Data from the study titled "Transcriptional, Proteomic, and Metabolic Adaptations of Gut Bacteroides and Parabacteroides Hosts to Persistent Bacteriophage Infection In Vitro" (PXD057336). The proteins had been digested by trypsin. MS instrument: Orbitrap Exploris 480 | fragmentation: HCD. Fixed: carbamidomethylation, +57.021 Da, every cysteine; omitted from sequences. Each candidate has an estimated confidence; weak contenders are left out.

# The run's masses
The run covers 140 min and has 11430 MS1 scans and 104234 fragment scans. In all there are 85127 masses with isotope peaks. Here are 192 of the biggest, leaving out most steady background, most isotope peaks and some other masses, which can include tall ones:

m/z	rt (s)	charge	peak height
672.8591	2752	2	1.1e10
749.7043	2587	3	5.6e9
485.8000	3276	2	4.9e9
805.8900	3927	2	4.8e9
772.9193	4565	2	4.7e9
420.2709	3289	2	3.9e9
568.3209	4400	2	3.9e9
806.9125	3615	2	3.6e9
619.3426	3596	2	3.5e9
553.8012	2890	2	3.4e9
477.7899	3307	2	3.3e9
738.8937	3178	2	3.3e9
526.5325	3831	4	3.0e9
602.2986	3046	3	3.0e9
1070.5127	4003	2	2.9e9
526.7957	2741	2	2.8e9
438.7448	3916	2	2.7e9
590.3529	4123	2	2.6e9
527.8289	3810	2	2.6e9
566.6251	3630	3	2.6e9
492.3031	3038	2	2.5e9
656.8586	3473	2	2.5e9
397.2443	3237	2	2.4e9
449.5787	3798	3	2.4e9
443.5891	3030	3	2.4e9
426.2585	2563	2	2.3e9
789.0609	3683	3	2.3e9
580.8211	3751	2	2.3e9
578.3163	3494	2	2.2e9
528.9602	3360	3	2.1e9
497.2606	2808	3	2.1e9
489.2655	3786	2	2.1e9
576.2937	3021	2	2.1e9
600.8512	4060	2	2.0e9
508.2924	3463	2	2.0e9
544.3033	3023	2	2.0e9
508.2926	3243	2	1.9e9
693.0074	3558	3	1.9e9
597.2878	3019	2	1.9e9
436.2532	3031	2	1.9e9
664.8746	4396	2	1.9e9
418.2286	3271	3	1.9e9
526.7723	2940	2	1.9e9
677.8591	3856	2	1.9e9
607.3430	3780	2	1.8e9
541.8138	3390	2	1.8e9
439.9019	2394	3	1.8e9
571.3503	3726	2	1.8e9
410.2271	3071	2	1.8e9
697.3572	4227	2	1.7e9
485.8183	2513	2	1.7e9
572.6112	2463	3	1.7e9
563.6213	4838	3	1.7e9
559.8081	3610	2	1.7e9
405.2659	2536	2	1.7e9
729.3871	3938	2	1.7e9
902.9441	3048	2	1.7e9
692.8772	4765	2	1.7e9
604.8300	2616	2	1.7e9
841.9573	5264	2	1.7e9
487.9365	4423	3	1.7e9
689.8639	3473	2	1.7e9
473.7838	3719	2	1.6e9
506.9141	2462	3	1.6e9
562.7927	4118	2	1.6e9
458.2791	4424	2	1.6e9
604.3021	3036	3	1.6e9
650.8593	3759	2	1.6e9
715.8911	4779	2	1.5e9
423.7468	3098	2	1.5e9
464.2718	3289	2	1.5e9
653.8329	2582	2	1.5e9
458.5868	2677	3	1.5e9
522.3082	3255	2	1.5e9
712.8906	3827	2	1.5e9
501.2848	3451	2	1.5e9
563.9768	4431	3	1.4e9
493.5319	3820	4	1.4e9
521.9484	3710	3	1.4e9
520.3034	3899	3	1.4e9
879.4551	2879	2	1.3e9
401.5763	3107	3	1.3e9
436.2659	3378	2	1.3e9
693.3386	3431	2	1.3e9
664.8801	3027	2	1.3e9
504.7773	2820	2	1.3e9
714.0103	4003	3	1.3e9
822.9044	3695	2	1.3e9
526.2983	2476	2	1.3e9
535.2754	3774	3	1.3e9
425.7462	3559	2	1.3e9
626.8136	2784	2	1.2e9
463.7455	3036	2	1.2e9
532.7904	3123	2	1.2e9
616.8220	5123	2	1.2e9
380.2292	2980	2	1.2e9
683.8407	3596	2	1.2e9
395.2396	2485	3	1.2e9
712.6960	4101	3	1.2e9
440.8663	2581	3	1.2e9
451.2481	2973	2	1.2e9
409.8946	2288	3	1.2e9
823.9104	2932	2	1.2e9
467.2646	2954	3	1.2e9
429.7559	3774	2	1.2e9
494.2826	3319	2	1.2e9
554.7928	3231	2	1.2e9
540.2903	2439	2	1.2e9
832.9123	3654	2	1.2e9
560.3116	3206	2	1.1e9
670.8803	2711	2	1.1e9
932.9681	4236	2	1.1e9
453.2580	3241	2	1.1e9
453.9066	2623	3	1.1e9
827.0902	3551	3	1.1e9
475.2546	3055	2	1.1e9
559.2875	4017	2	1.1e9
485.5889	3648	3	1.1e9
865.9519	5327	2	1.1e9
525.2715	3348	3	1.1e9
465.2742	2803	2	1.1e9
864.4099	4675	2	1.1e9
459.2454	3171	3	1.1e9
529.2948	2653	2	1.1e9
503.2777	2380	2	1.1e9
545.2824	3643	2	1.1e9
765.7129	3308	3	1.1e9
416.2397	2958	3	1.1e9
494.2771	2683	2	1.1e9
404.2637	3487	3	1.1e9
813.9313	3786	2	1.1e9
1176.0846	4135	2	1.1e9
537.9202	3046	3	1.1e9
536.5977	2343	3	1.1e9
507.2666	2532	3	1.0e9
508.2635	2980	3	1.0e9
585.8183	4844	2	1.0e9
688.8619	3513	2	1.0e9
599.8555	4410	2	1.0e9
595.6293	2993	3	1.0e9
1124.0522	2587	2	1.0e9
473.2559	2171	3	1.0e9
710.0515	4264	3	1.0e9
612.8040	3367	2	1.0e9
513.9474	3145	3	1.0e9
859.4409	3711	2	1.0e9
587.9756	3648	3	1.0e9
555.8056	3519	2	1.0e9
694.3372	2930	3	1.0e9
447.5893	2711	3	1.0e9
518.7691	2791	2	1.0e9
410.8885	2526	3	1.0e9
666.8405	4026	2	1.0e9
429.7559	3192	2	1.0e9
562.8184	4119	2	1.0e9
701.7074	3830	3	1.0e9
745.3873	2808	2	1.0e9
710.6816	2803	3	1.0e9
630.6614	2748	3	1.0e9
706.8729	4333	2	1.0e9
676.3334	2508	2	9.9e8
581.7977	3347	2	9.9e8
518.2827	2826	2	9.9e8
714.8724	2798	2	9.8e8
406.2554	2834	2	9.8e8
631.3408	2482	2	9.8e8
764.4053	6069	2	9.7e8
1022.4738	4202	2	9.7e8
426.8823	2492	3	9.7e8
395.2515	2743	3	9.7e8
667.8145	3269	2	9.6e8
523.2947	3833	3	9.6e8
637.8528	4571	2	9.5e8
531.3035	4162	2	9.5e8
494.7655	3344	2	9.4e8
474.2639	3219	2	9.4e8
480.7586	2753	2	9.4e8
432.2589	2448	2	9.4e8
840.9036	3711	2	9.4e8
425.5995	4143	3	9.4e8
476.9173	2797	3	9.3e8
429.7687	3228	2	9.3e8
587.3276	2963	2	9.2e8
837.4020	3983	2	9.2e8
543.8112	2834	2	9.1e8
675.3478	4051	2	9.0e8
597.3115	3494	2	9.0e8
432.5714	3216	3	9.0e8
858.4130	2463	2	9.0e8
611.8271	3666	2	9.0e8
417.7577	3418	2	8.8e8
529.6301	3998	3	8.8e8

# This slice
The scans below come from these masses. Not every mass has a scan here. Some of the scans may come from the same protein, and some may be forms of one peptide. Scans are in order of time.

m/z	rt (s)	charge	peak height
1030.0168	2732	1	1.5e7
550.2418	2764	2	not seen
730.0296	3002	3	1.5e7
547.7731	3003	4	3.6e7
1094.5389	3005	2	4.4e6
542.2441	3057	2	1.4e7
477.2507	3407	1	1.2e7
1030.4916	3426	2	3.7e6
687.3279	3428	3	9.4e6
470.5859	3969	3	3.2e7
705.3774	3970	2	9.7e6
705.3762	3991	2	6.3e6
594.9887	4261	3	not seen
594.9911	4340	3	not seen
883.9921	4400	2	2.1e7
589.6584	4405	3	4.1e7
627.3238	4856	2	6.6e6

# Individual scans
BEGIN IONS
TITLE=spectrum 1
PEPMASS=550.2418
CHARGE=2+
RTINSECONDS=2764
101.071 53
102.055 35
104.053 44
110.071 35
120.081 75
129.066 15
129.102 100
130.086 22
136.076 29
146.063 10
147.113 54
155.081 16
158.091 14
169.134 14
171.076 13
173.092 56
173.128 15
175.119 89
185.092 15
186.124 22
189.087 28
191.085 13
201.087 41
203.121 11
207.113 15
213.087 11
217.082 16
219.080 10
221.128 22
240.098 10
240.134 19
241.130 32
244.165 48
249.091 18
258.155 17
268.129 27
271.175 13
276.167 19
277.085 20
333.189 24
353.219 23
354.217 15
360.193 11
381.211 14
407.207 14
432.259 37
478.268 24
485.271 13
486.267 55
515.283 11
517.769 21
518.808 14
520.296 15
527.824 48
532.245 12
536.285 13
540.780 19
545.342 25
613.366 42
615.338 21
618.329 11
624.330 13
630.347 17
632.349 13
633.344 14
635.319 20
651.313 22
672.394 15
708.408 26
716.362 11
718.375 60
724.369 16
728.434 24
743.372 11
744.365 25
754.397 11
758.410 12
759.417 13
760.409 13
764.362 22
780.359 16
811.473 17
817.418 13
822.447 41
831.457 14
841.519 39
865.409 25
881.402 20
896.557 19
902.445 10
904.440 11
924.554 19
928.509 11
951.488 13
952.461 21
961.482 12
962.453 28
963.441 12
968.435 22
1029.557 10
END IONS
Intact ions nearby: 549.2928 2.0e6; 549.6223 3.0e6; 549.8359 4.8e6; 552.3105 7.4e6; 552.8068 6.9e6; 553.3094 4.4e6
Peak annotations: y1 +R at 175.119, y2 +T at 276.167, y4 +IM[+15.9949] at 536.285, y5 +D at 651.313, y6 +E at 780.359, y7 +T at 881.402, y8 +S at 968.435, b2 +MS at 219.080, y1-NH3 at 158.091, y2-H2O at 258.155, y6-CH4SO at 716.362, y8-CH4SO at 904.440, a2 at 191.085, Imm-E at 102.055, Imm-M at 104.053
Ranking:
1. MSTEDIM[+15.9949]TR | 0.85
Source protein: S41 family peptidase (DWX27_11865, A0A3E4L2W5, Bacteroides intestinalis)
Probable co-eluting peptide: TRIIEPTIR, 2+, precursor 549.84. Ions: b5 at 613.366, y6 at 728.434, b7 at 811.473, y7 at 841.519, b8 at 924.554

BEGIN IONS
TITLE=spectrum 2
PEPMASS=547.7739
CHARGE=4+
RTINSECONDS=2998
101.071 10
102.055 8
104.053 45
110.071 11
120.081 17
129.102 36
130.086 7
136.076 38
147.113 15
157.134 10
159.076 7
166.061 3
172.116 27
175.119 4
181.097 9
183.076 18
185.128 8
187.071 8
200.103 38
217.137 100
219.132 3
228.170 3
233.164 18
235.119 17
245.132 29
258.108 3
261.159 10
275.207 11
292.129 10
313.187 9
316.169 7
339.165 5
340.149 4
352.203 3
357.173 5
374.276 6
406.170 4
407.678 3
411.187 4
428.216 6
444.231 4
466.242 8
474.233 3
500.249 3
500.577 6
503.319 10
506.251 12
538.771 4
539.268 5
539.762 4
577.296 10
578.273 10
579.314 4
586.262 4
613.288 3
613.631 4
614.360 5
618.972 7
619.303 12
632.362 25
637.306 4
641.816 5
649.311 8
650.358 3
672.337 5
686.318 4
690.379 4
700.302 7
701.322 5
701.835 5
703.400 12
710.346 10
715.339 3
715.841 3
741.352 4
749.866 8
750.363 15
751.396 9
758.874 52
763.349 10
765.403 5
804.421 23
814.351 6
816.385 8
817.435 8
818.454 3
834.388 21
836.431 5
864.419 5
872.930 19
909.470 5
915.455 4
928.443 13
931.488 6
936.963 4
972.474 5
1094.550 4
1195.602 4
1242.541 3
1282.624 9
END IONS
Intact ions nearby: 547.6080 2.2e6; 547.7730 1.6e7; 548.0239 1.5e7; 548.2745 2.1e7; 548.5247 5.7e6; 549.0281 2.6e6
Peak annotations: y1 +K at 147.113, y2 +K at 275.207, y3 +V at 374.276, y4 +E at 503.319, y5 +E at 632.362, y6 +A at 703.400, y6^2 at 352.203, y7 +N at 817.435, y8 +N at 931.488, y8^2 at 466.242, y10 +TY at 1195.602, y11 +S at 1282.624, y11^2 at 641.816, y11^3 at 428.216, y12^2 +H at 710.346, y13^2 +P at 758.874, y13^3 at 506.251, y14^2 +D at 816.385, y15^2 +L at 872.930, y16^2 +Q at 936.963, y17^2 +A at 972.474, b2 +ML at 245.132, b3 +A at 316.169, b4 +Q at 444.231, b6 +LD at 672.337, b12^2 at 686.318, y1-H2O at 129.102, y1-NH3 at 130.086, y9-NH3^2 at 539.268, y12-NH3^2 at 701.835, y13-H2O^2 at 749.866, y13-NH3^2 at 750.363, y15-NH3^2 at 864.419, y16-NH3^2 at 928.443, a2 at 217.137, LA-CO internal at 157.134, LA internal at 185.128, AQ internal at 200.103, VK internal at 228.170, PH internal at 235.119, LAQ internal at 313.187, PHSTY internal at 586.262, PHSTYN internal at 700.302, Imm-Q at 101.071, Imm-E at 102.055, Imm-M at 104.053, Imm-H at 110.071, Imm-Y at 136.076
Ranking:
1. MLAQLDPHSTYNNAEEVKK | 0.99
Source protein: S41 family peptidase (DWX27_11865, A0A3E4L2W5, Bacteroides intestinalis)

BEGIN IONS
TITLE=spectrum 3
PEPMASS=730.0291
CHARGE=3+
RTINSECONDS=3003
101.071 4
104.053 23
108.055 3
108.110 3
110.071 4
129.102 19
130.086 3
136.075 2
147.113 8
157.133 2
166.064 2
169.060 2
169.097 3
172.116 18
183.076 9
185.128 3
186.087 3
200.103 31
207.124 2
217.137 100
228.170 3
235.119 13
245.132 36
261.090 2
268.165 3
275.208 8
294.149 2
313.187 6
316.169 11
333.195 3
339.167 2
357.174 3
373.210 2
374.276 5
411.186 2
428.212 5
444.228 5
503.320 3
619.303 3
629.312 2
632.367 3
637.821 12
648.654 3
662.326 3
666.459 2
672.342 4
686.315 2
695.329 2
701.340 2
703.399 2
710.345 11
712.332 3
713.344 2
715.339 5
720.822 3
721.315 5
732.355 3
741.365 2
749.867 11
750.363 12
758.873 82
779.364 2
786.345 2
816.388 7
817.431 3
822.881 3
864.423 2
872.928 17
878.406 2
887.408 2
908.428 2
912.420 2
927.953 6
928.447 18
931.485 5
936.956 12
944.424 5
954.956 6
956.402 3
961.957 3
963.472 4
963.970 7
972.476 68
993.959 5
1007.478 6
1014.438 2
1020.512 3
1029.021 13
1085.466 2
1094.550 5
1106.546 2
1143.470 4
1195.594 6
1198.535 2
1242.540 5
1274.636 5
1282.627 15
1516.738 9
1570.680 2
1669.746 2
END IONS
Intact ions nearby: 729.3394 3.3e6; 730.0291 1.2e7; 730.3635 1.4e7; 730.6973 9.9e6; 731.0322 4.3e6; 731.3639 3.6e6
Same neutral mass as scan 2, in a different charge state and at about the same time. The peaks in common include scan 2's y10, y11, y12^2, y13^2, y14^2, y15^2, y16^2 and y17^2.
Peak annotations: y1 +K at 147.113, y2 +K at 275.208, y3 +V at 374.276, y4 +E at 503.320, y5 +E at 632.367, y6 +A at 703.399, y8 +NN at 931.485, y10 +TY at 1195.594, y11 +S at 1282.627, y12^2 +H at 710.345, y13 +P at 1516.738, y13^2 at 758.873, y14^2 +D at 816.388, y15^2 +L at 872.928, y16^2 +Q at 936.956, y17^2 +A at 972.476, y17^3 at 648.654, y18^2 +L at 1029.021, b2 +ML at 245.132, b3 +A at 316.169, b4 +Q at 444.228, b6 +LD at 672.342, b12^2 at 686.315, y1-H2O at 129.102, y1-NH3 at 130.086, y12-H2O^2 at 701.340, y13-H2O^2 at 749.867, y13-NH3^2 at 750.363, y15-NH3^2 at 864.423, y16-H2O^2 at 927.953, y16-NH3^2 at 928.447, y17-H2O^2 at 963.472, y17-NH3^2 at 963.970, y18-NH3^2 at 1020.512, a2 at 217.137, LA-CO internal at 157.133, LA internal at 185.128, NA internal at 186.087, AQ internal at 200.103, PH-CO internal at 207.124, VK internal at 228.170, PH internal at 235.119, LAQ internal at 313.187, QLD internal at 357.174, AQLD internal at 428.212, Imm-Q at 101.071, Imm-M at 104.053, Imm-H at 110.071, Imm-Y at 136.075
Ranking:
1. MLAQLDPHSTYNNAEEVKK | 0.99
Source protein: S41 family peptidase (DWX27_11865, A0A3E4L2W5, Bacteroides intestinalis)

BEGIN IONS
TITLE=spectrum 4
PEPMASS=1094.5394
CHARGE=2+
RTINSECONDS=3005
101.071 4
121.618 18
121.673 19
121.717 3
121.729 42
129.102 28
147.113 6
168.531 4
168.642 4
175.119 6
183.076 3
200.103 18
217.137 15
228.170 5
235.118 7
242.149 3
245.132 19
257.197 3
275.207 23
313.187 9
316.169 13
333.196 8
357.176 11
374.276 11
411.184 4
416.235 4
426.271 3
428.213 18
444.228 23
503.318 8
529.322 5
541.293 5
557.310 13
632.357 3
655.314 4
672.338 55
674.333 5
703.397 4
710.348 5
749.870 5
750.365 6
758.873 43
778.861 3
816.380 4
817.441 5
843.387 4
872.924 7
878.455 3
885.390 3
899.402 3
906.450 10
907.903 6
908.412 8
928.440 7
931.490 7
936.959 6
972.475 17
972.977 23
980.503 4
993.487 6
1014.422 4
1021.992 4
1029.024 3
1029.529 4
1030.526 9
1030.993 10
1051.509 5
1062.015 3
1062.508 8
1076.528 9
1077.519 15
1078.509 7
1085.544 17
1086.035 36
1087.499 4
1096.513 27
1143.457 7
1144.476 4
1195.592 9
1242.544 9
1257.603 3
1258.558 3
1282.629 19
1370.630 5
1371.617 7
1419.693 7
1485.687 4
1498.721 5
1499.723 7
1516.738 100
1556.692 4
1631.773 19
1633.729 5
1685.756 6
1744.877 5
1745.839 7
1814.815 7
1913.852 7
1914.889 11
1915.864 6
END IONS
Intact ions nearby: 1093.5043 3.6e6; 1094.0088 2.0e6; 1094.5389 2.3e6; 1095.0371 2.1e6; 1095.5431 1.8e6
Same neutral mass as scan 3, at another charge and at about the same time. Recurring here: scan 3's y12^2, y13, y13^2, y14^2, y15^2, y16^2, y17^2 and y18^2.
Peak annotations: y1 +K at 147.113, y2 +K at 275.207, y3 +V at 374.276, y4 +E at 503.318, y5 +E at 632.357, y6 +A at 703.397, y7 +N at 817.441, y8 +N at 931.490, y10 +TY at 1195.592, y11 +S at 1282.629, y12 +H at 1419.693, y12^2 at 710.348, y13 +P at 1516.738, y13^2 at 758.873, y14 +D at 1631.773, y14^2 at 816.380, y15^2 +L at 872.924, y16^2 +Q at 936.959, y17^2 +A at 972.475, y18^2 +L at 1029.024, b2 +ML at 245.132, b3 +A at 316.169, b4 +Q at 444.228, b5 +L at 557.310, b6 +D at 672.338, b8 +PH at 906.450, b9 +S at 993.487, b11 +TY at 1257.603, b13 +NN at 1485.687, b14^2 +A at 778.861, b15 +E at 1685.756, b15^2 at 843.387, b16 +E at 1814.815, b16^2 at 907.903, b17 +V at 1913.852, y1-H2O at 129.102, y2-H2O at 257.197, y13-H2O at 1498.721, y13-NH3 at 1499.723, y13-H2O^2 at 749.870, y13-NH3^2 at 750.365, y16-NH3^2 at 928.440, b6-NH3 at 655.314, b10-H2O at 1076.528, b16-NH3^2 at 899.402, a2 at 217.137, a4 at 416.235, a8 at 878.455, prec-H2O^2 at 1085.544, prec-NH3^2 at 1086.035, AQ internal at 200.103, VK internal at 228.170, PH internal at 235.118, QL internal at 242.149, LAQ internal at 313.187, QLD internal at 357.176, LAQL internal at 426.271, AQLD internal at 428.213, Imm-Q at 101.071, b16^2 M+1 at 908.412, y17^2 M+1 at 972.977, y18^2 M+1 at 1029.529
Ranking:
1. MLAQLDPHSTYNNAEEVKK | 0.99
Source protein: S41 family peptidase (DWX27_11865, A0A3E4L2W5, Bacteroides intestinalis)

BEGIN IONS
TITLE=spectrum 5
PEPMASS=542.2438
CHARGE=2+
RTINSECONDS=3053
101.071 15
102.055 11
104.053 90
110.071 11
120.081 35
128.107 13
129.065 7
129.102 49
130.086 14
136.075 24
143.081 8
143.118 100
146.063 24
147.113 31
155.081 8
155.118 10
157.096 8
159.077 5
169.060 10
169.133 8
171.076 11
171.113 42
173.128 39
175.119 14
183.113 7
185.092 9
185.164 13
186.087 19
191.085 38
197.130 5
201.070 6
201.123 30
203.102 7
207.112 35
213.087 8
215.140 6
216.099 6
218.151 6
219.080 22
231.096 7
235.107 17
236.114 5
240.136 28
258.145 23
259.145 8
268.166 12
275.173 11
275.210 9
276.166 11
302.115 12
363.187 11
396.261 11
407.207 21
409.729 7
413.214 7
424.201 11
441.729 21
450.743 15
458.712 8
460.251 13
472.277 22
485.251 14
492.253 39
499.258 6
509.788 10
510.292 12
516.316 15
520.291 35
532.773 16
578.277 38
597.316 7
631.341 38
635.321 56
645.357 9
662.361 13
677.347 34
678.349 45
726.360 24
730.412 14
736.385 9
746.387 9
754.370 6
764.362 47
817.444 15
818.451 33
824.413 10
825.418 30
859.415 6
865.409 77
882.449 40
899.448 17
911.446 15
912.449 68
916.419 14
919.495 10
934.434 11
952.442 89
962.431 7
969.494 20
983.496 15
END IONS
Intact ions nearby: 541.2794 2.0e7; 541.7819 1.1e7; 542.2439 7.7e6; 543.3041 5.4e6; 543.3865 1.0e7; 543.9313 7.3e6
Relative to scan 1, this peptide measures about 16.00 Da lighter. The peaks in common include scan 1's b2, y1 and y2. Moved by the same mass: scan 1's y4 to 520.291, y5 to 635.321, y6 to 764.362, y7 to 865.409, y8 to 952.442.
Peak annotations: y1 +R at 175.119, y2 +T at 276.166, y3 +M at 407.207, y4 +I at 520.291, y5 +D at 635.321, y6 +E at 764.362, y7 +T at 865.409, y8 +S at 952.442, b2 +MS at 219.080, y7-H2O^2 at 424.201, y8-H2O at 934.434, b2-H2O at 201.070, b3-H2O at 302.115, a2 at 191.085, Imm-E at 102.055, Imm-M at 104.053
Ranking:
1. MSTEDIMTR | 0.99
Source protein: S41 family peptidase (DWX27_11865, A0A3E4L2W5, Bacteroides intestinalis)
Probable co-eluting peptide: GLSFVSQSEK, 2+, precursor 541.28. Ions: y1 at 147.113, b2 at 171.113, b3 at 258.145, y3 at 363.187, y5 at 578.277, y6 at 677.347, y7 at 824.413, y8 at 911.446

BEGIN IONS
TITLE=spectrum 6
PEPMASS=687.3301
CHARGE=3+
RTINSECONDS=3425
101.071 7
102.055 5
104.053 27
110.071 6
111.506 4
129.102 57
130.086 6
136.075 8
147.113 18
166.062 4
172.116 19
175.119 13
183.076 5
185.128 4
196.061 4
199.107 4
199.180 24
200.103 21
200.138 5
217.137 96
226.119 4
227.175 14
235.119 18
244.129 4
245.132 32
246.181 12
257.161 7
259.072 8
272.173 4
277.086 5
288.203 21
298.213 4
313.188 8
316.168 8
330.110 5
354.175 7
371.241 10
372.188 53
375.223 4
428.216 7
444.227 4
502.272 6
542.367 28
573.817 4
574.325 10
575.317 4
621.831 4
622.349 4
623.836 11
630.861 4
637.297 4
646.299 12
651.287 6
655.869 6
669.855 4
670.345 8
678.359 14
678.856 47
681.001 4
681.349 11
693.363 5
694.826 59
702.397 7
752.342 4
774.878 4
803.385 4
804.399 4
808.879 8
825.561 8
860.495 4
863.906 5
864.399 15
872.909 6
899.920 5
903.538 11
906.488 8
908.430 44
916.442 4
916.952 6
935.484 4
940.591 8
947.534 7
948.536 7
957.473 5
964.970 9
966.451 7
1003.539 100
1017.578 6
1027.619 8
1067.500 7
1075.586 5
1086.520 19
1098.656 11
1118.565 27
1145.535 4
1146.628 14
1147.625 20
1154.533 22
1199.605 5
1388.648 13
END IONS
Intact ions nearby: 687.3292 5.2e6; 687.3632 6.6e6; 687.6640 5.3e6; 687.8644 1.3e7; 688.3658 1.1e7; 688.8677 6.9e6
Against scan 4, this peptide measures about 128.10 Da lighter. Shared peaks include that scan's b2, b3, b4 and y1. Moved by the same mass: scan 4's y3 to 246.181 (y2 here), y4 to 375.223 (y3 here), y8 to 803.385 (y7 here), y10 to 1067.500 (y9 here), y11 to 1154.533 (y10 here).
Peak annotations: y1 +K at 147.113, y2 +V at 246.181, y3 +E at 375.223, y7 at 803.385, y8 +Y at 966.451, y9 +T at 1067.500, y10 +S at 1154.533, y11^2 +H at 646.299, y12 +P at 1388.648, y12^2 at 694.826, y13^2 +D at 752.342, y14^2 +L at 808.879, y15^2 +Q at 872.909, y16^2 +A at 908.430, y17^2 +L at 964.970, b2 +ML at 245.132, b3 +A at 316.168, b4 +Q at 444.227, y1-H2O at 129.102, y1-NH3 at 130.086, y11-H2O^2 at 637.297, y15-H2O^2 at 863.906, y15-NH3^2 at 864.399, y16-NH3^2 at 899.920, a2 at 217.137, LAQ internal at 313.188, AQLD internal at 428.216, Imm-Q at 101.071, Imm-E at 102.055, Imm-M at 104.053, Imm-H at 110.071, Imm-Y at 136.075
Ranking:
1. MLAQLDPHSTYNNAEEVK | 0.99
Source protein: S41 family peptidase (DWX27_11865, A0A3E4L2W5, Bacteroides intestinalis)
Probable co-eluting peptide: NPARLEFEELR, 2+, precursor 687.36. Ions: y1 at 175.119, y2 at 288.203, y7 at 935.484, b8 at 957.473, b9 at 1086.520, b10 at 1199.605

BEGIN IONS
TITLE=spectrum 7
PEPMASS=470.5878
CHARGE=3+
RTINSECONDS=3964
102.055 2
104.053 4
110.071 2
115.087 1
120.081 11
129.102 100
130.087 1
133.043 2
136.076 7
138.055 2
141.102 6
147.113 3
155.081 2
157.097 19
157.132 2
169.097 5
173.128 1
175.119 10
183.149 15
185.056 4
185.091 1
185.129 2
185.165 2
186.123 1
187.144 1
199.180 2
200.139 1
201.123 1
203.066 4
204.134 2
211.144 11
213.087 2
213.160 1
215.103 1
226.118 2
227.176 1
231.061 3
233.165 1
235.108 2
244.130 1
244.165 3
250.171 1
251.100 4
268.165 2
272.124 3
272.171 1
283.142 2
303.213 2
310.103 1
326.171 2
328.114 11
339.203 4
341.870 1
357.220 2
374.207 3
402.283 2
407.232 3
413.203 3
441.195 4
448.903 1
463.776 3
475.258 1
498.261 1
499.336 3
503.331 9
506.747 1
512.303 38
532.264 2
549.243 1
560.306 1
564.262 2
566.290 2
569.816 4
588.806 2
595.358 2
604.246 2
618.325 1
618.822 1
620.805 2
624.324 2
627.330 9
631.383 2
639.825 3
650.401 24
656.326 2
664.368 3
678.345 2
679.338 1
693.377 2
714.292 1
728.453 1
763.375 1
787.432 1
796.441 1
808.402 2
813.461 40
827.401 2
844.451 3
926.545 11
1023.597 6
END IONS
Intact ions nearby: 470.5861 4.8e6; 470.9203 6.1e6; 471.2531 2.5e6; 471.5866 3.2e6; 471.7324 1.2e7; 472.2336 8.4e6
Peak annotations: y1 +R at 175.119, y2 +K at 303.213, y3 +V at 402.283, y4 +T at 503.331, y5 +F at 650.401, y6 +Y at 813.461, y6^2 at 407.232, y7 +L at 926.545, y7^2 at 463.776, y8 +P at 1023.597, y8^2 at 512.303, y9^2 +D at 569.816, y10^2 +D at 627.330, b2 +GV at 157.097, b3 +D at 272.124, b11^2 at 618.325, y6-NH3 at 796.441, y10-NH3^2 at 618.822, a2 at 129.102, a3 at 244.130, TV-CO internal at 173.128, PL-CO internal at 183.149, DP-CO internal at 185.091, TV internal at 201.123, DD-CO internal at 203.066, PL internal at 211.144, DP internal at 213.087, VD internal at 215.103, DD internal at 231.061, DPL internal at 326.171, DDP internal at 328.114, PLY internal at 374.207, DDPL internal at 441.195, Imm-F at 120.081, Imm-Y at 136.076
Ranking:
1. GVDDPLYFTVKR | 0.99
Source protein: S41 family peptidase (DWX27_11865, A0A3E4L2W5, Bacteroides intestinalis)

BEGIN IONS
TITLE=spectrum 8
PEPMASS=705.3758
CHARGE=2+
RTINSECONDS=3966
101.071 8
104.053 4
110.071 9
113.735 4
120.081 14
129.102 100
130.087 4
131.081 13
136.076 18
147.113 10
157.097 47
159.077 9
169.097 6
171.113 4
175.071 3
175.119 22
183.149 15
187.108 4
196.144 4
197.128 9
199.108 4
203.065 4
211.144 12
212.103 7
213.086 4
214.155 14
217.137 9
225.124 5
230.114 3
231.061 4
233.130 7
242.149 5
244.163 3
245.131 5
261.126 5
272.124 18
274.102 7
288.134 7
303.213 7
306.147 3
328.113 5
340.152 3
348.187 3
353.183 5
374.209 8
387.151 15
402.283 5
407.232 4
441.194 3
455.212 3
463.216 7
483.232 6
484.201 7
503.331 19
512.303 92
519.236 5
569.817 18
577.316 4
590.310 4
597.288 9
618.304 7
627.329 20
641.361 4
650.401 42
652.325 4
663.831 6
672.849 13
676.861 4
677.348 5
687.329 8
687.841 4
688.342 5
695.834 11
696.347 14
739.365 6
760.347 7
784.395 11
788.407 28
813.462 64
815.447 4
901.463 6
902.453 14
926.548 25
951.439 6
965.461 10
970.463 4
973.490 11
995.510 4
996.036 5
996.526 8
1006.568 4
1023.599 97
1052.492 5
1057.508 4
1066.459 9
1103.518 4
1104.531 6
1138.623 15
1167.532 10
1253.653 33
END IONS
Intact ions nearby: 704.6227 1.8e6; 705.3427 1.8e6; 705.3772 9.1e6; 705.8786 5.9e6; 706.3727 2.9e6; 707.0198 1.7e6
Same neutral mass as scan 7, in a different charge state and at about the same time. Shared peaks include scan 7's y5, y6, y6^2, y7, y8, y8^2, y9^2 and y10^2.
Peak annotations: y1 +R at 175.119, y2 +K at 303.213, y3 +V at 402.283, y4 +T at 503.331, y5 +F at 650.401, y6 +Y at 813.462, y6^2 at 407.232, y7 +L at 926.548, y8 +P at 1023.599, y8^2 at 512.303, y9 +D at 1138.623, y9^2 at 569.817, y10 +D at 1253.653, y10^2 at 627.329, y11^2 +V at 676.861, b2 +GV at 157.097, b3 +D at 272.124, b4 +D at 387.151, b5 +P at 484.201, b6 +L at 597.288, b7 +Y at 760.347, y8-NH3 at 1006.568, a2 at 129.102, PL-CO internal at 183.149, DD-CO internal at 203.065, PL internal at 211.144, DP internal at 213.086, DD internal at 231.061, DDP internal at 328.113, PLY internal at 374.209, Imm-F at 120.081, Imm-Y at 136.076
Ranking:
1. GVDDPLYFTVKR | 0.99
Source protein: S41 family peptidase (DWX27_11865, A0A3E4L2W5, Bacteroides intestinalis)
Probable co-eluting peptide: ASFMANPSMINAR, 2+, precursor 705.34. Ions: b2 at 159.077, b3 at 306.147, y7 at 788.407, y8 at 902.453, y9 at 973.490, y10 at 1104.531

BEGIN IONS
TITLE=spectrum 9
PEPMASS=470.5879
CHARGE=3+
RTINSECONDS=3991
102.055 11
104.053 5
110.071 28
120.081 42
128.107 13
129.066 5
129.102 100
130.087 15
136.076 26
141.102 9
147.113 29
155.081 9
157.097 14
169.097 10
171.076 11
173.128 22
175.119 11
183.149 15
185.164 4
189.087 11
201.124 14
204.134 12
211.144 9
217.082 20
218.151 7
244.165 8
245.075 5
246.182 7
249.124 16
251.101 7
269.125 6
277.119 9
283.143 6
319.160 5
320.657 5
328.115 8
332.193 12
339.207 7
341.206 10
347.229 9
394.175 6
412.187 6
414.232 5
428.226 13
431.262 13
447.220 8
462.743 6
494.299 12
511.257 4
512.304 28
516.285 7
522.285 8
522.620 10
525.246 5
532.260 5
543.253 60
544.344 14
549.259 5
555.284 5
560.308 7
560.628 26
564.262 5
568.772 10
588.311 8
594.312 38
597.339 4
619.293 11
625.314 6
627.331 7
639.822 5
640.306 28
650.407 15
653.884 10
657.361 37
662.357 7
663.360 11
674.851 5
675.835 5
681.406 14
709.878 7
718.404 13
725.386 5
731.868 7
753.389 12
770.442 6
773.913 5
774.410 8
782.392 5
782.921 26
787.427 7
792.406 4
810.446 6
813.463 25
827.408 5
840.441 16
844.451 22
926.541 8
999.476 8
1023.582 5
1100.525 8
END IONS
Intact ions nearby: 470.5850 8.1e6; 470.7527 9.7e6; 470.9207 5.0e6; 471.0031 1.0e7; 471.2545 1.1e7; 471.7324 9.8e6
Peak annotations: y1 +K at 147.113, y2 +V at 246.182, y3 +T at 347.229, y4 +F at 494.299, y5 +Y at 657.361, y6 +L at 770.442, y11^2 at 627.331, b4 at 428.226, b5 +D at 543.253, b6 +P at 640.306, b6^2 at 320.657, b7 +L at 753.389, b9^2 +YF at 532.260, y1-H2O at 129.102, y1-NH3 at 130.087, b5-H2O at 525.246, DDP internal at 328.115, YFT-H2O internal at 394.175, YFT internal at 412.187, YFTV internal at 511.257, Imm-F at 120.081, Imm-Y at 136.076
Ranking:
1. RGVDDPLYFTVK | 0.99
Source protein: S41 family peptidase (DWX27_11865, A0A3E4L2W5, Bacteroides intestinalis)
Probable co-eluting peptide: VTDEEIRQVEHLVNAK, 4+, precursor 470.75. Ions: b2 at 201.124, y2 at 218.151, y3 at 332.193, y4 at 431.262, y5 at 544.344, y6 at 681.406, y7 at 810.446

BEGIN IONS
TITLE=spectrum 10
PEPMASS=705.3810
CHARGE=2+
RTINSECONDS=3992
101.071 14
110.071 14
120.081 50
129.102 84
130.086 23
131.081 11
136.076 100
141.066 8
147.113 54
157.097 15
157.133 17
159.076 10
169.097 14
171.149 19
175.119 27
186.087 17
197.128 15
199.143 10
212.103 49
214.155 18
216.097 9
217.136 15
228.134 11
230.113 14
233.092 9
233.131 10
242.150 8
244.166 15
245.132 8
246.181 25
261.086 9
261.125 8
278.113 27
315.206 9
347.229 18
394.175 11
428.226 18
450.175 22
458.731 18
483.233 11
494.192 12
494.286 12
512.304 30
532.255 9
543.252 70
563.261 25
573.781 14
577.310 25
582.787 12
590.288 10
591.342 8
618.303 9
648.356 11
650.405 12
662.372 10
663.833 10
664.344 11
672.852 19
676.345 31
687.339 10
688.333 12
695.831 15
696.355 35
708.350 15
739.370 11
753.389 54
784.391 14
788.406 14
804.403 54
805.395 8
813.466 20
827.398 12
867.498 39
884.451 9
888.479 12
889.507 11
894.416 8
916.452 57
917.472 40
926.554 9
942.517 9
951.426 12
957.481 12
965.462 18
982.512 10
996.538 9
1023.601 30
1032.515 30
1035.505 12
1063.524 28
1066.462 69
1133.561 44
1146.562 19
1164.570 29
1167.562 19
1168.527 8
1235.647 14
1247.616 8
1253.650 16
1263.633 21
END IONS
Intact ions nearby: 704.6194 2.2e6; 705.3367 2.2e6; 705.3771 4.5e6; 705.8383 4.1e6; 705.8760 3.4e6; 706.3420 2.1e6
The same neutral mass as scan 9, at another charge and at about the same time. Shared peaks include scan 9's b4, b5, b7, y1, y2 and y3.
Peak annotations: y1 +K at 147.113, y2 +V at 246.181, y3 +T at 347.229, y7 at 867.498, y11 at 1253.650, b4 at 428.226, b5 +D at 543.252, b7 +PL at 753.389, b8 +Y at 916.452, b8^2 at 458.731, b9 +F at 1063.524, b10 +T at 1164.570, b10^2 at 582.787, b11 +V at 1263.633, y1-H2O at 129.102, y1-NH3 at 130.086, b10-H2O at 1146.562, b10-H2O^2 at 573.781, a11 at 1235.647, Imm-F at 120.081, Imm-Y at 136.076
Ranking:
1. RGVDDPLYFTVK | 0.90
Source protein: S41 family peptidase (DWX27_11865, A0A3E4L2W5, Bacteroides intestinalis)
Probable co-eluting peptide: YNTDIQLICDR, 2+, precursor 705.84. Ions: y1 at 175.119, b2 at 278.113, y3 at 450.175, b4 at 494.192, y4 at 563.261, y5 at 676.345, y6 at 804.403, y8 at 1032.515, y9 at 1133.561

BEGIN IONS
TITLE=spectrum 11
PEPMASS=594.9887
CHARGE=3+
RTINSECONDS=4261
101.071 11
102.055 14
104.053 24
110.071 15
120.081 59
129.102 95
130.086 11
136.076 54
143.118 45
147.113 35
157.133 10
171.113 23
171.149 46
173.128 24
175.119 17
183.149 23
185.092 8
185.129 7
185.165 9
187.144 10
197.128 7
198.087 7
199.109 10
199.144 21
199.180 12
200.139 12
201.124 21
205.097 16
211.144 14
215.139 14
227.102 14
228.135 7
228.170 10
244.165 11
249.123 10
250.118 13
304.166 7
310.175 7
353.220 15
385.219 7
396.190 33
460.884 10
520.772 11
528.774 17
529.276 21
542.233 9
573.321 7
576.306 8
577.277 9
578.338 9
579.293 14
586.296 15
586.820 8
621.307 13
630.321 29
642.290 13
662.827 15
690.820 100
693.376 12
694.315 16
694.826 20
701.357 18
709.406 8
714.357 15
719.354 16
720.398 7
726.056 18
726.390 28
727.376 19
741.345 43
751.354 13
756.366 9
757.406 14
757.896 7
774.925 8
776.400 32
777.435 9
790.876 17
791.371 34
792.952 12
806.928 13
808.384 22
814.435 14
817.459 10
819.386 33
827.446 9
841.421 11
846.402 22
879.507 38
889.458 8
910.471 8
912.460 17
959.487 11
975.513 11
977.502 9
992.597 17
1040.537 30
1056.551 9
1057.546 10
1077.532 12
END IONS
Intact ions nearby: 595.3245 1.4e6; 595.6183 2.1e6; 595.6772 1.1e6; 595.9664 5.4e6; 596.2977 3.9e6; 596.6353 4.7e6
Peak annotations: y1 +R at 175.119, y5 at 579.293, y6 +D at 694.315, y7 +P at 791.371, y7^2 at 396.190, y14^2 at 806.928, b2 +GL at 171.113, b8 at 879.507, b9 +L at 992.597, y6-CH4SO at 630.321, y7-CH4SO at 727.376, y14-CH4SO^2 at 774.925, a2 at 143.118, Imm-Q at 101.071, Imm-M at 104.053
Ranking:
1. GLVQRPIDLPDGSM[+15.9949]IR | 0.99
Source protein: S41 family peptidase (DWX27_11865, A0A3E4L2W5, Bacteroides intestinalis)

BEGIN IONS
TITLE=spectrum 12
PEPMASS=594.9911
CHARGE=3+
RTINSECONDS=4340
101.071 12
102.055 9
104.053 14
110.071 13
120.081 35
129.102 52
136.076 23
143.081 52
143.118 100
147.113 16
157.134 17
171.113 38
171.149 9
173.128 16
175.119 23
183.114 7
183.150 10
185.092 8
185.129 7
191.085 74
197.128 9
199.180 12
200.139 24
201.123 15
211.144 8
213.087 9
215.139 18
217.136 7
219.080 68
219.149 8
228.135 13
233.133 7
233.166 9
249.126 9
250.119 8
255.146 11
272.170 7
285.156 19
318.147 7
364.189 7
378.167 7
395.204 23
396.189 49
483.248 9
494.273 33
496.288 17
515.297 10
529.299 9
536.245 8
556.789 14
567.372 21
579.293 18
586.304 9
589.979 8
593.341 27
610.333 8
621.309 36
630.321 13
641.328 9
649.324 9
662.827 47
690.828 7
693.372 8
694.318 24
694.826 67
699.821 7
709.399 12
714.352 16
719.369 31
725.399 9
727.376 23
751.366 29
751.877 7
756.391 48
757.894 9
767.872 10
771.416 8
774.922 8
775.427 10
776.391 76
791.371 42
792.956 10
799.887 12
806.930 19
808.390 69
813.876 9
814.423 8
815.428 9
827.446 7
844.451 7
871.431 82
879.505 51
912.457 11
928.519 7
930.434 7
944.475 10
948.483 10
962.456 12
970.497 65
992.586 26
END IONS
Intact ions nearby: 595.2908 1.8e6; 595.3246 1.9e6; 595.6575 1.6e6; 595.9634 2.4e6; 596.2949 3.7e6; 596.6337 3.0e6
Same precursor as scan 11. Recurring here: that scan's b8, b9, y1, y5, y6, y7, y7^2 and y14^2.
Peak annotations: y1 +R at 175.119, y5 at 579.293, y6 +D at 694.318, y7 +P at 791.371, y7^2 at 396.189, y14^2 at 806.930, b2 +GL at 171.113, b8 at 879.505, b9 +L at 992.586, y5-CH4SO at 515.297, y6-CH4SO at 630.321, y7-CH4SO at 727.376, y7-CH4SO^2 at 364.189, a2 at 143.118, Imm-Q at 101.071, Imm-M at 104.053
Ranking:
1. GLVQRPIDLPDGSM[+15.9949]IR | 0.90
Source protein: S41 family peptidase (DWX27_11865, A0A3E4L2W5, Bacteroides intestinalis)
Probable co-eluting peptide: SMVDYVVGYR, 2+, precursor 594.79. Ions: b2 at 219.080, b3 at 318.147, y3 at 395.204, y4 at 494.273, y5 at 593.341, y7 at 871.431, y8 at 970.497

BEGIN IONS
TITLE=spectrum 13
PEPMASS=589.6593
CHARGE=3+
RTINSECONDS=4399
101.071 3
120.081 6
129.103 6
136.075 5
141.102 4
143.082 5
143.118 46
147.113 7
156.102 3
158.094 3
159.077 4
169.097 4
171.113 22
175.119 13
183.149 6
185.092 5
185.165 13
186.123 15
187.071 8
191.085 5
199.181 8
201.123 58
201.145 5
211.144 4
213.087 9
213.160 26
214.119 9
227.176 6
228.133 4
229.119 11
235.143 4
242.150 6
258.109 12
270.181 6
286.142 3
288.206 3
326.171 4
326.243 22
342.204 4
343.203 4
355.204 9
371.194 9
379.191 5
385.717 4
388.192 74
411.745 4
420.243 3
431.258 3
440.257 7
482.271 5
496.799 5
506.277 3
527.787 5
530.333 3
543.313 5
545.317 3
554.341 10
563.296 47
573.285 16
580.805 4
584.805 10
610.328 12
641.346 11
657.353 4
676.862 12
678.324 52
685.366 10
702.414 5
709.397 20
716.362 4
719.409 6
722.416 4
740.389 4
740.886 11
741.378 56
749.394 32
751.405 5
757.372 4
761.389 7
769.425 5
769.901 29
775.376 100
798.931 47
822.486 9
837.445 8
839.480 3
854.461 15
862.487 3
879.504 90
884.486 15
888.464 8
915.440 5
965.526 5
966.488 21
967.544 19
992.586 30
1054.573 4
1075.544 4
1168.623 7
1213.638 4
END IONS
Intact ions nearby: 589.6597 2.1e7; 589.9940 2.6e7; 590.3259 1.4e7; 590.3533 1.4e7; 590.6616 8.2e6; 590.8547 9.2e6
Against scan 11, this peptide measures about 15.99 Da lighter. The peaks in common include scan 11's b2, b8, b9 and y1. Shifted by that mass, divided by the ion's charge: that scan's y5 to 563.296, y6 to 678.324, y7 to 775.376, y7^2 to 388.192, y14^2 to 798.931.
Peak annotations: y1 +R at 175.119, y2 +I at 288.206, y4 +SM at 506.277, y5 +G at 563.296, y6 +D at 678.324, y7 +P at 775.376, y7^2 at 388.192, y8 +L at 888.464, y12^2 at 685.366, y13^2 +Q at 749.394, y14^2 +V at 798.931, b2 +GL at 171.113, b3 +V at 270.181, b5 +QR at 554.341, b8 +PID at 879.504, b8^2 at 440.257, b9 +L at 992.586, b9^2 at 496.799, b14^2 at 740.389, y1-NH3 at 158.094, y7-H2O at 757.372, y7-H2O^2 at 379.191, y13-NH3^2 at 740.886, b8-NH3 at 862.487, a2 at 143.118, PI-CO internal at 183.149, PD-CO internal at 185.092, ID-CO internal at 201.123, PI internal at 211.144, PD internal at 213.087, VQ internal at 228.133, ID internal at 229.119, PID internal at 326.171, IDL internal at 342.204, RPID internal at 482.271, Imm-Q at 101.071
Ranking:
1. GLVQRPIDLPDGSMIR | 0.99
Source protein: S41 family peptidase (DWX27_11865, A0A3E4L2W5, Bacteroides intestinalis)
Probable co-eluting peptide: VLILPAPAEEK, 2+, precursor 590.35. Ions: y1 at 147.113, b2 at 213.160, b3 at 326.243, y5 at 573.285, y7 at 741.378, y8 at 854.461, y9 at 967.544

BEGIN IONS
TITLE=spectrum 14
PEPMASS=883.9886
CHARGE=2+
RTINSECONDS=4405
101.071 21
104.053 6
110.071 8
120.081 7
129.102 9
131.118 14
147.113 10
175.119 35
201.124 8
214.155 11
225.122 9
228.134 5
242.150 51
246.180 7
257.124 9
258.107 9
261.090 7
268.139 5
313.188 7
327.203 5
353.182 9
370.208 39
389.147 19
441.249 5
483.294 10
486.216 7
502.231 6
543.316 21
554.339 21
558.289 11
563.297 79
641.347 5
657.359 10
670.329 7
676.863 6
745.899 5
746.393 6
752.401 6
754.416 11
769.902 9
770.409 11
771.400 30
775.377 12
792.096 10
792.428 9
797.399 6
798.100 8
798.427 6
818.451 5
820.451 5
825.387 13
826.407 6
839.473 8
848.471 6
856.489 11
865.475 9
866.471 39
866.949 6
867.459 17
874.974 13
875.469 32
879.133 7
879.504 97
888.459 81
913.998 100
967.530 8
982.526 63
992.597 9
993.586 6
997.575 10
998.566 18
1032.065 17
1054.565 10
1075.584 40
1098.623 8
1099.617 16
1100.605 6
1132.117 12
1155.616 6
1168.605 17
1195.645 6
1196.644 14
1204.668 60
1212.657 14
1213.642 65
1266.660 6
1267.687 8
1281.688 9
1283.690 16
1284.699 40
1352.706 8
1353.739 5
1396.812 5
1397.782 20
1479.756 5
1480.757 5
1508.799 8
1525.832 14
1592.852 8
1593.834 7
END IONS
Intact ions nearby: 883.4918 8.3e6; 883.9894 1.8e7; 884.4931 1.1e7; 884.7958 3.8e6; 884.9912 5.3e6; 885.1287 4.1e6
The same neutral mass as scan 13, at another charge and at about the same time. Recurring here: scan 13's b5, b8, b9, y1, y5, y7 and y8.
Peak annotations: y1 +R at 175.119, y5 at 563.297, y7 +PD at 775.377, y8 +L at 888.459, b5 at 554.339, b8 +PID at 879.504, b9 +L at 992.597, b11 +PD at 1204.668, b14 +GSM at 1479.756, b15 +I at 1592.852, y12-NH3 at 1352.706, y13-NH3 at 1480.757, prec-H2O^2 at 874.974, prec-NH3^2 at 875.469, Imm-Q at 101.071, Imm-M at 104.053
Ranking:
1. GLVQRPIDLPDGSMIR | 0.85
2. IQQLANTILNNPAEVK as its M+1 isotope | 0.05
The evidence is split between these peptides.
Source protein: S41 family peptidase (DWX27_11865, A0A3E4L2W5, Bacteroides intestinalis)

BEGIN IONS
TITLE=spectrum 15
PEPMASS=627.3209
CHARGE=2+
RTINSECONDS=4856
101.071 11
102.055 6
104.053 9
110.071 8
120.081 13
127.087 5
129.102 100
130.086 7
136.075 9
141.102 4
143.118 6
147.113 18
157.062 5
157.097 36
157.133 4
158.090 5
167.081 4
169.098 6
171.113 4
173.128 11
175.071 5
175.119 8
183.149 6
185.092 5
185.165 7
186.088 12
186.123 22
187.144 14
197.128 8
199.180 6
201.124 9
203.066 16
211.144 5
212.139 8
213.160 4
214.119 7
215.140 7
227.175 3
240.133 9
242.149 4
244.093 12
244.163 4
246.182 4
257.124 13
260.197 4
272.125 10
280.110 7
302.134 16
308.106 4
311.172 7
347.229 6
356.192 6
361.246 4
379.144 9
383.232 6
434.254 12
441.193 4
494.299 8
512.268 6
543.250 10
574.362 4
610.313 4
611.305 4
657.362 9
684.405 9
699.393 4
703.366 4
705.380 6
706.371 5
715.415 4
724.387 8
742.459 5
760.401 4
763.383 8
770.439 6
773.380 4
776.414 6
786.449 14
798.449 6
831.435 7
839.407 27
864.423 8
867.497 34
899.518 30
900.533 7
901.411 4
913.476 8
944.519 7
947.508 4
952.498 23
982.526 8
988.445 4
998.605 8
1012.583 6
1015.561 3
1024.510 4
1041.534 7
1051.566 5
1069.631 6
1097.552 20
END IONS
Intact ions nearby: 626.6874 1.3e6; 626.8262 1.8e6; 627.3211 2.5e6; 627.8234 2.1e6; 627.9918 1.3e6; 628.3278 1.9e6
Relative to scan 8, the neutral mass is about 156.11 Da lighter. The peaks in common include scan 8's b2 and b3. Moved by the same mass: scan 8's y4 to 347.229 (y3 here), y5 to 494.299 (y4 here), y6 to 657.362 (y5 here), y7 to 770.439 (y6 here), y8 to 867.497 (y7 here).
Peak annotations: y1 +K at 147.113, y2 +V at 246.182, y3 +T at 347.229, y4 +F at 494.299, y5 +Y at 657.362, y6 +L at 770.439, y7 +P at 867.497, y7^2 at 434.254, y8 +D at 982.526, y9 +D at 1097.552, b2 +GV at 157.097, b3 +D at 272.125, y1-NH3 at 130.086, a2 at 129.102, Imm-F at 120.081, Imm-Y at 136.075
Ranking:
1. GVDDPLYFTVK | 0.90
Source protein: S41 family peptidase (DWX27_11865, A0A3E4L2W5, Bacteroides intestinalis)

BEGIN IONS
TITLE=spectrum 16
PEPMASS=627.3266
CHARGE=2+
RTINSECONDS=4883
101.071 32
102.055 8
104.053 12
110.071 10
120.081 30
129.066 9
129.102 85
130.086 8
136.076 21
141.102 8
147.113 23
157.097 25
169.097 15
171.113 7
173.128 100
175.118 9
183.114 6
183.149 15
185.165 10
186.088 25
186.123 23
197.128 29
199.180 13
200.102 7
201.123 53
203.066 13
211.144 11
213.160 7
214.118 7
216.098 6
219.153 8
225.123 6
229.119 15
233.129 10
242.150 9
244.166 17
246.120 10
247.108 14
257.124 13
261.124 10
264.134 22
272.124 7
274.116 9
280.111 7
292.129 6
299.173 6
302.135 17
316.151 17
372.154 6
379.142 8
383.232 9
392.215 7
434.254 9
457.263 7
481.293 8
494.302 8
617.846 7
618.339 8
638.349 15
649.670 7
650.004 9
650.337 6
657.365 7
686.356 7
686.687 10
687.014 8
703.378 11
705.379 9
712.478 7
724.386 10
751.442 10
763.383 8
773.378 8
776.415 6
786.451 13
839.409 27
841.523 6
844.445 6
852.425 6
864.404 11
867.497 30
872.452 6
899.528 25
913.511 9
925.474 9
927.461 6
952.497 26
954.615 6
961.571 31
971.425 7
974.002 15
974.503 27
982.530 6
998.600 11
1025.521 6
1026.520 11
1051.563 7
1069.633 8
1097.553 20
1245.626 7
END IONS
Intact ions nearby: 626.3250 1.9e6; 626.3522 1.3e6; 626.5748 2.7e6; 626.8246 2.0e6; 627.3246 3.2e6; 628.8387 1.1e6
Same precursor as scan 15 and at about the same time. Shared peaks include that scan's b3, y1, y4, y5, y7, y7^2, y8 and y9.
Peak annotations: y1 +K at 147.113, y4 +FTV at 494.302, y5 +Y at 657.365, y7 +PL at 867.497, y7^2 at 434.254, y8 +D at 982.530, y9 +D at 1097.553, b2 +GV at 157.097, b3 +D at 272.124, y1-NH3 at 130.086, a2 at 129.102, Imm-F at 120.081, Imm-Y at 136.076
Ranking:
1. GVDDPLYFTVK | 0.99
Source protein: S41 family peptidase (DWX27_11865, A0A3E4L2W5, Bacteroides intestinalis)

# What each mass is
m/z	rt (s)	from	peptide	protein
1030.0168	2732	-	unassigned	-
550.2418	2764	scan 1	MSTEDIM[+15.9949]TR	S41 family peptidase (A0A3E4L2W5)
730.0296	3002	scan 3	MLAQLDPHSTYNNAEEVKK	S41 family peptidase (A0A3E4L2W5)
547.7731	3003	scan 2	MLAQLDPHSTYNNAEEVKK	S41 family peptidase (A0A3E4L2W5)
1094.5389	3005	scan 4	MLAQLDPHSTYNNAEEVKK	S41 family peptidase (A0A3E4L2W5)
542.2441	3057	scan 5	MSTEDIMTR	S41 family peptidase (A0A3E4L2W5)
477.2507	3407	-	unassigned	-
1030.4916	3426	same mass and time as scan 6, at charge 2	MLAQLDPHSTYNNAEEVK	S41 family peptidase (A0A3E4L2W5)
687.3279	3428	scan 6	MLAQLDPHSTYNNAEEVK	S41 family peptidase (A0A3E4L2W5)
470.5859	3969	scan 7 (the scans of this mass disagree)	GVDDPLYFTVKR	S41 family peptidase (A0A3E4L2W5)
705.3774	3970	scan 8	GVDDPLYFTVKR	S41 family peptidase (A0A3E4L2W5)
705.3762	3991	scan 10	RGVDDPLYFTVK	S41 family peptidase (A0A3E4L2W5)
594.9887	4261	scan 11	GLVQRPIDLPDGSM[+15.9949]IR	S41 family peptidase (A0A3E4L2W5)
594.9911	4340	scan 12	GLVQRPIDLPDGSM[+15.9949]IR	S41 family peptidase (A0A3E4L2W5)
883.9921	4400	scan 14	GLVQRPIDLPDGSMIR	S41 family peptidase (A0A3E4L2W5)
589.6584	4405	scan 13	GLVQRPIDLPDGSMIR	S41 family peptidase (A0A3E4L2W5)
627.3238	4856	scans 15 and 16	GVDDPLYFTVK	S41 family peptidase (A0A3E4L2W5)

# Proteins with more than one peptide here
- Scans 1, 2, 3, 4, 5, 6, 7, 8, 9, 10, 11, 12, 13, 14, 15 and 16: 7 peptides of S41 family peptidase (DWX27_11865, A0A3E4L2W5, Bacteroides intestinalis). These scans cover residues 60-78, 136-144, 160-172 and 312-327 of its 542 residues.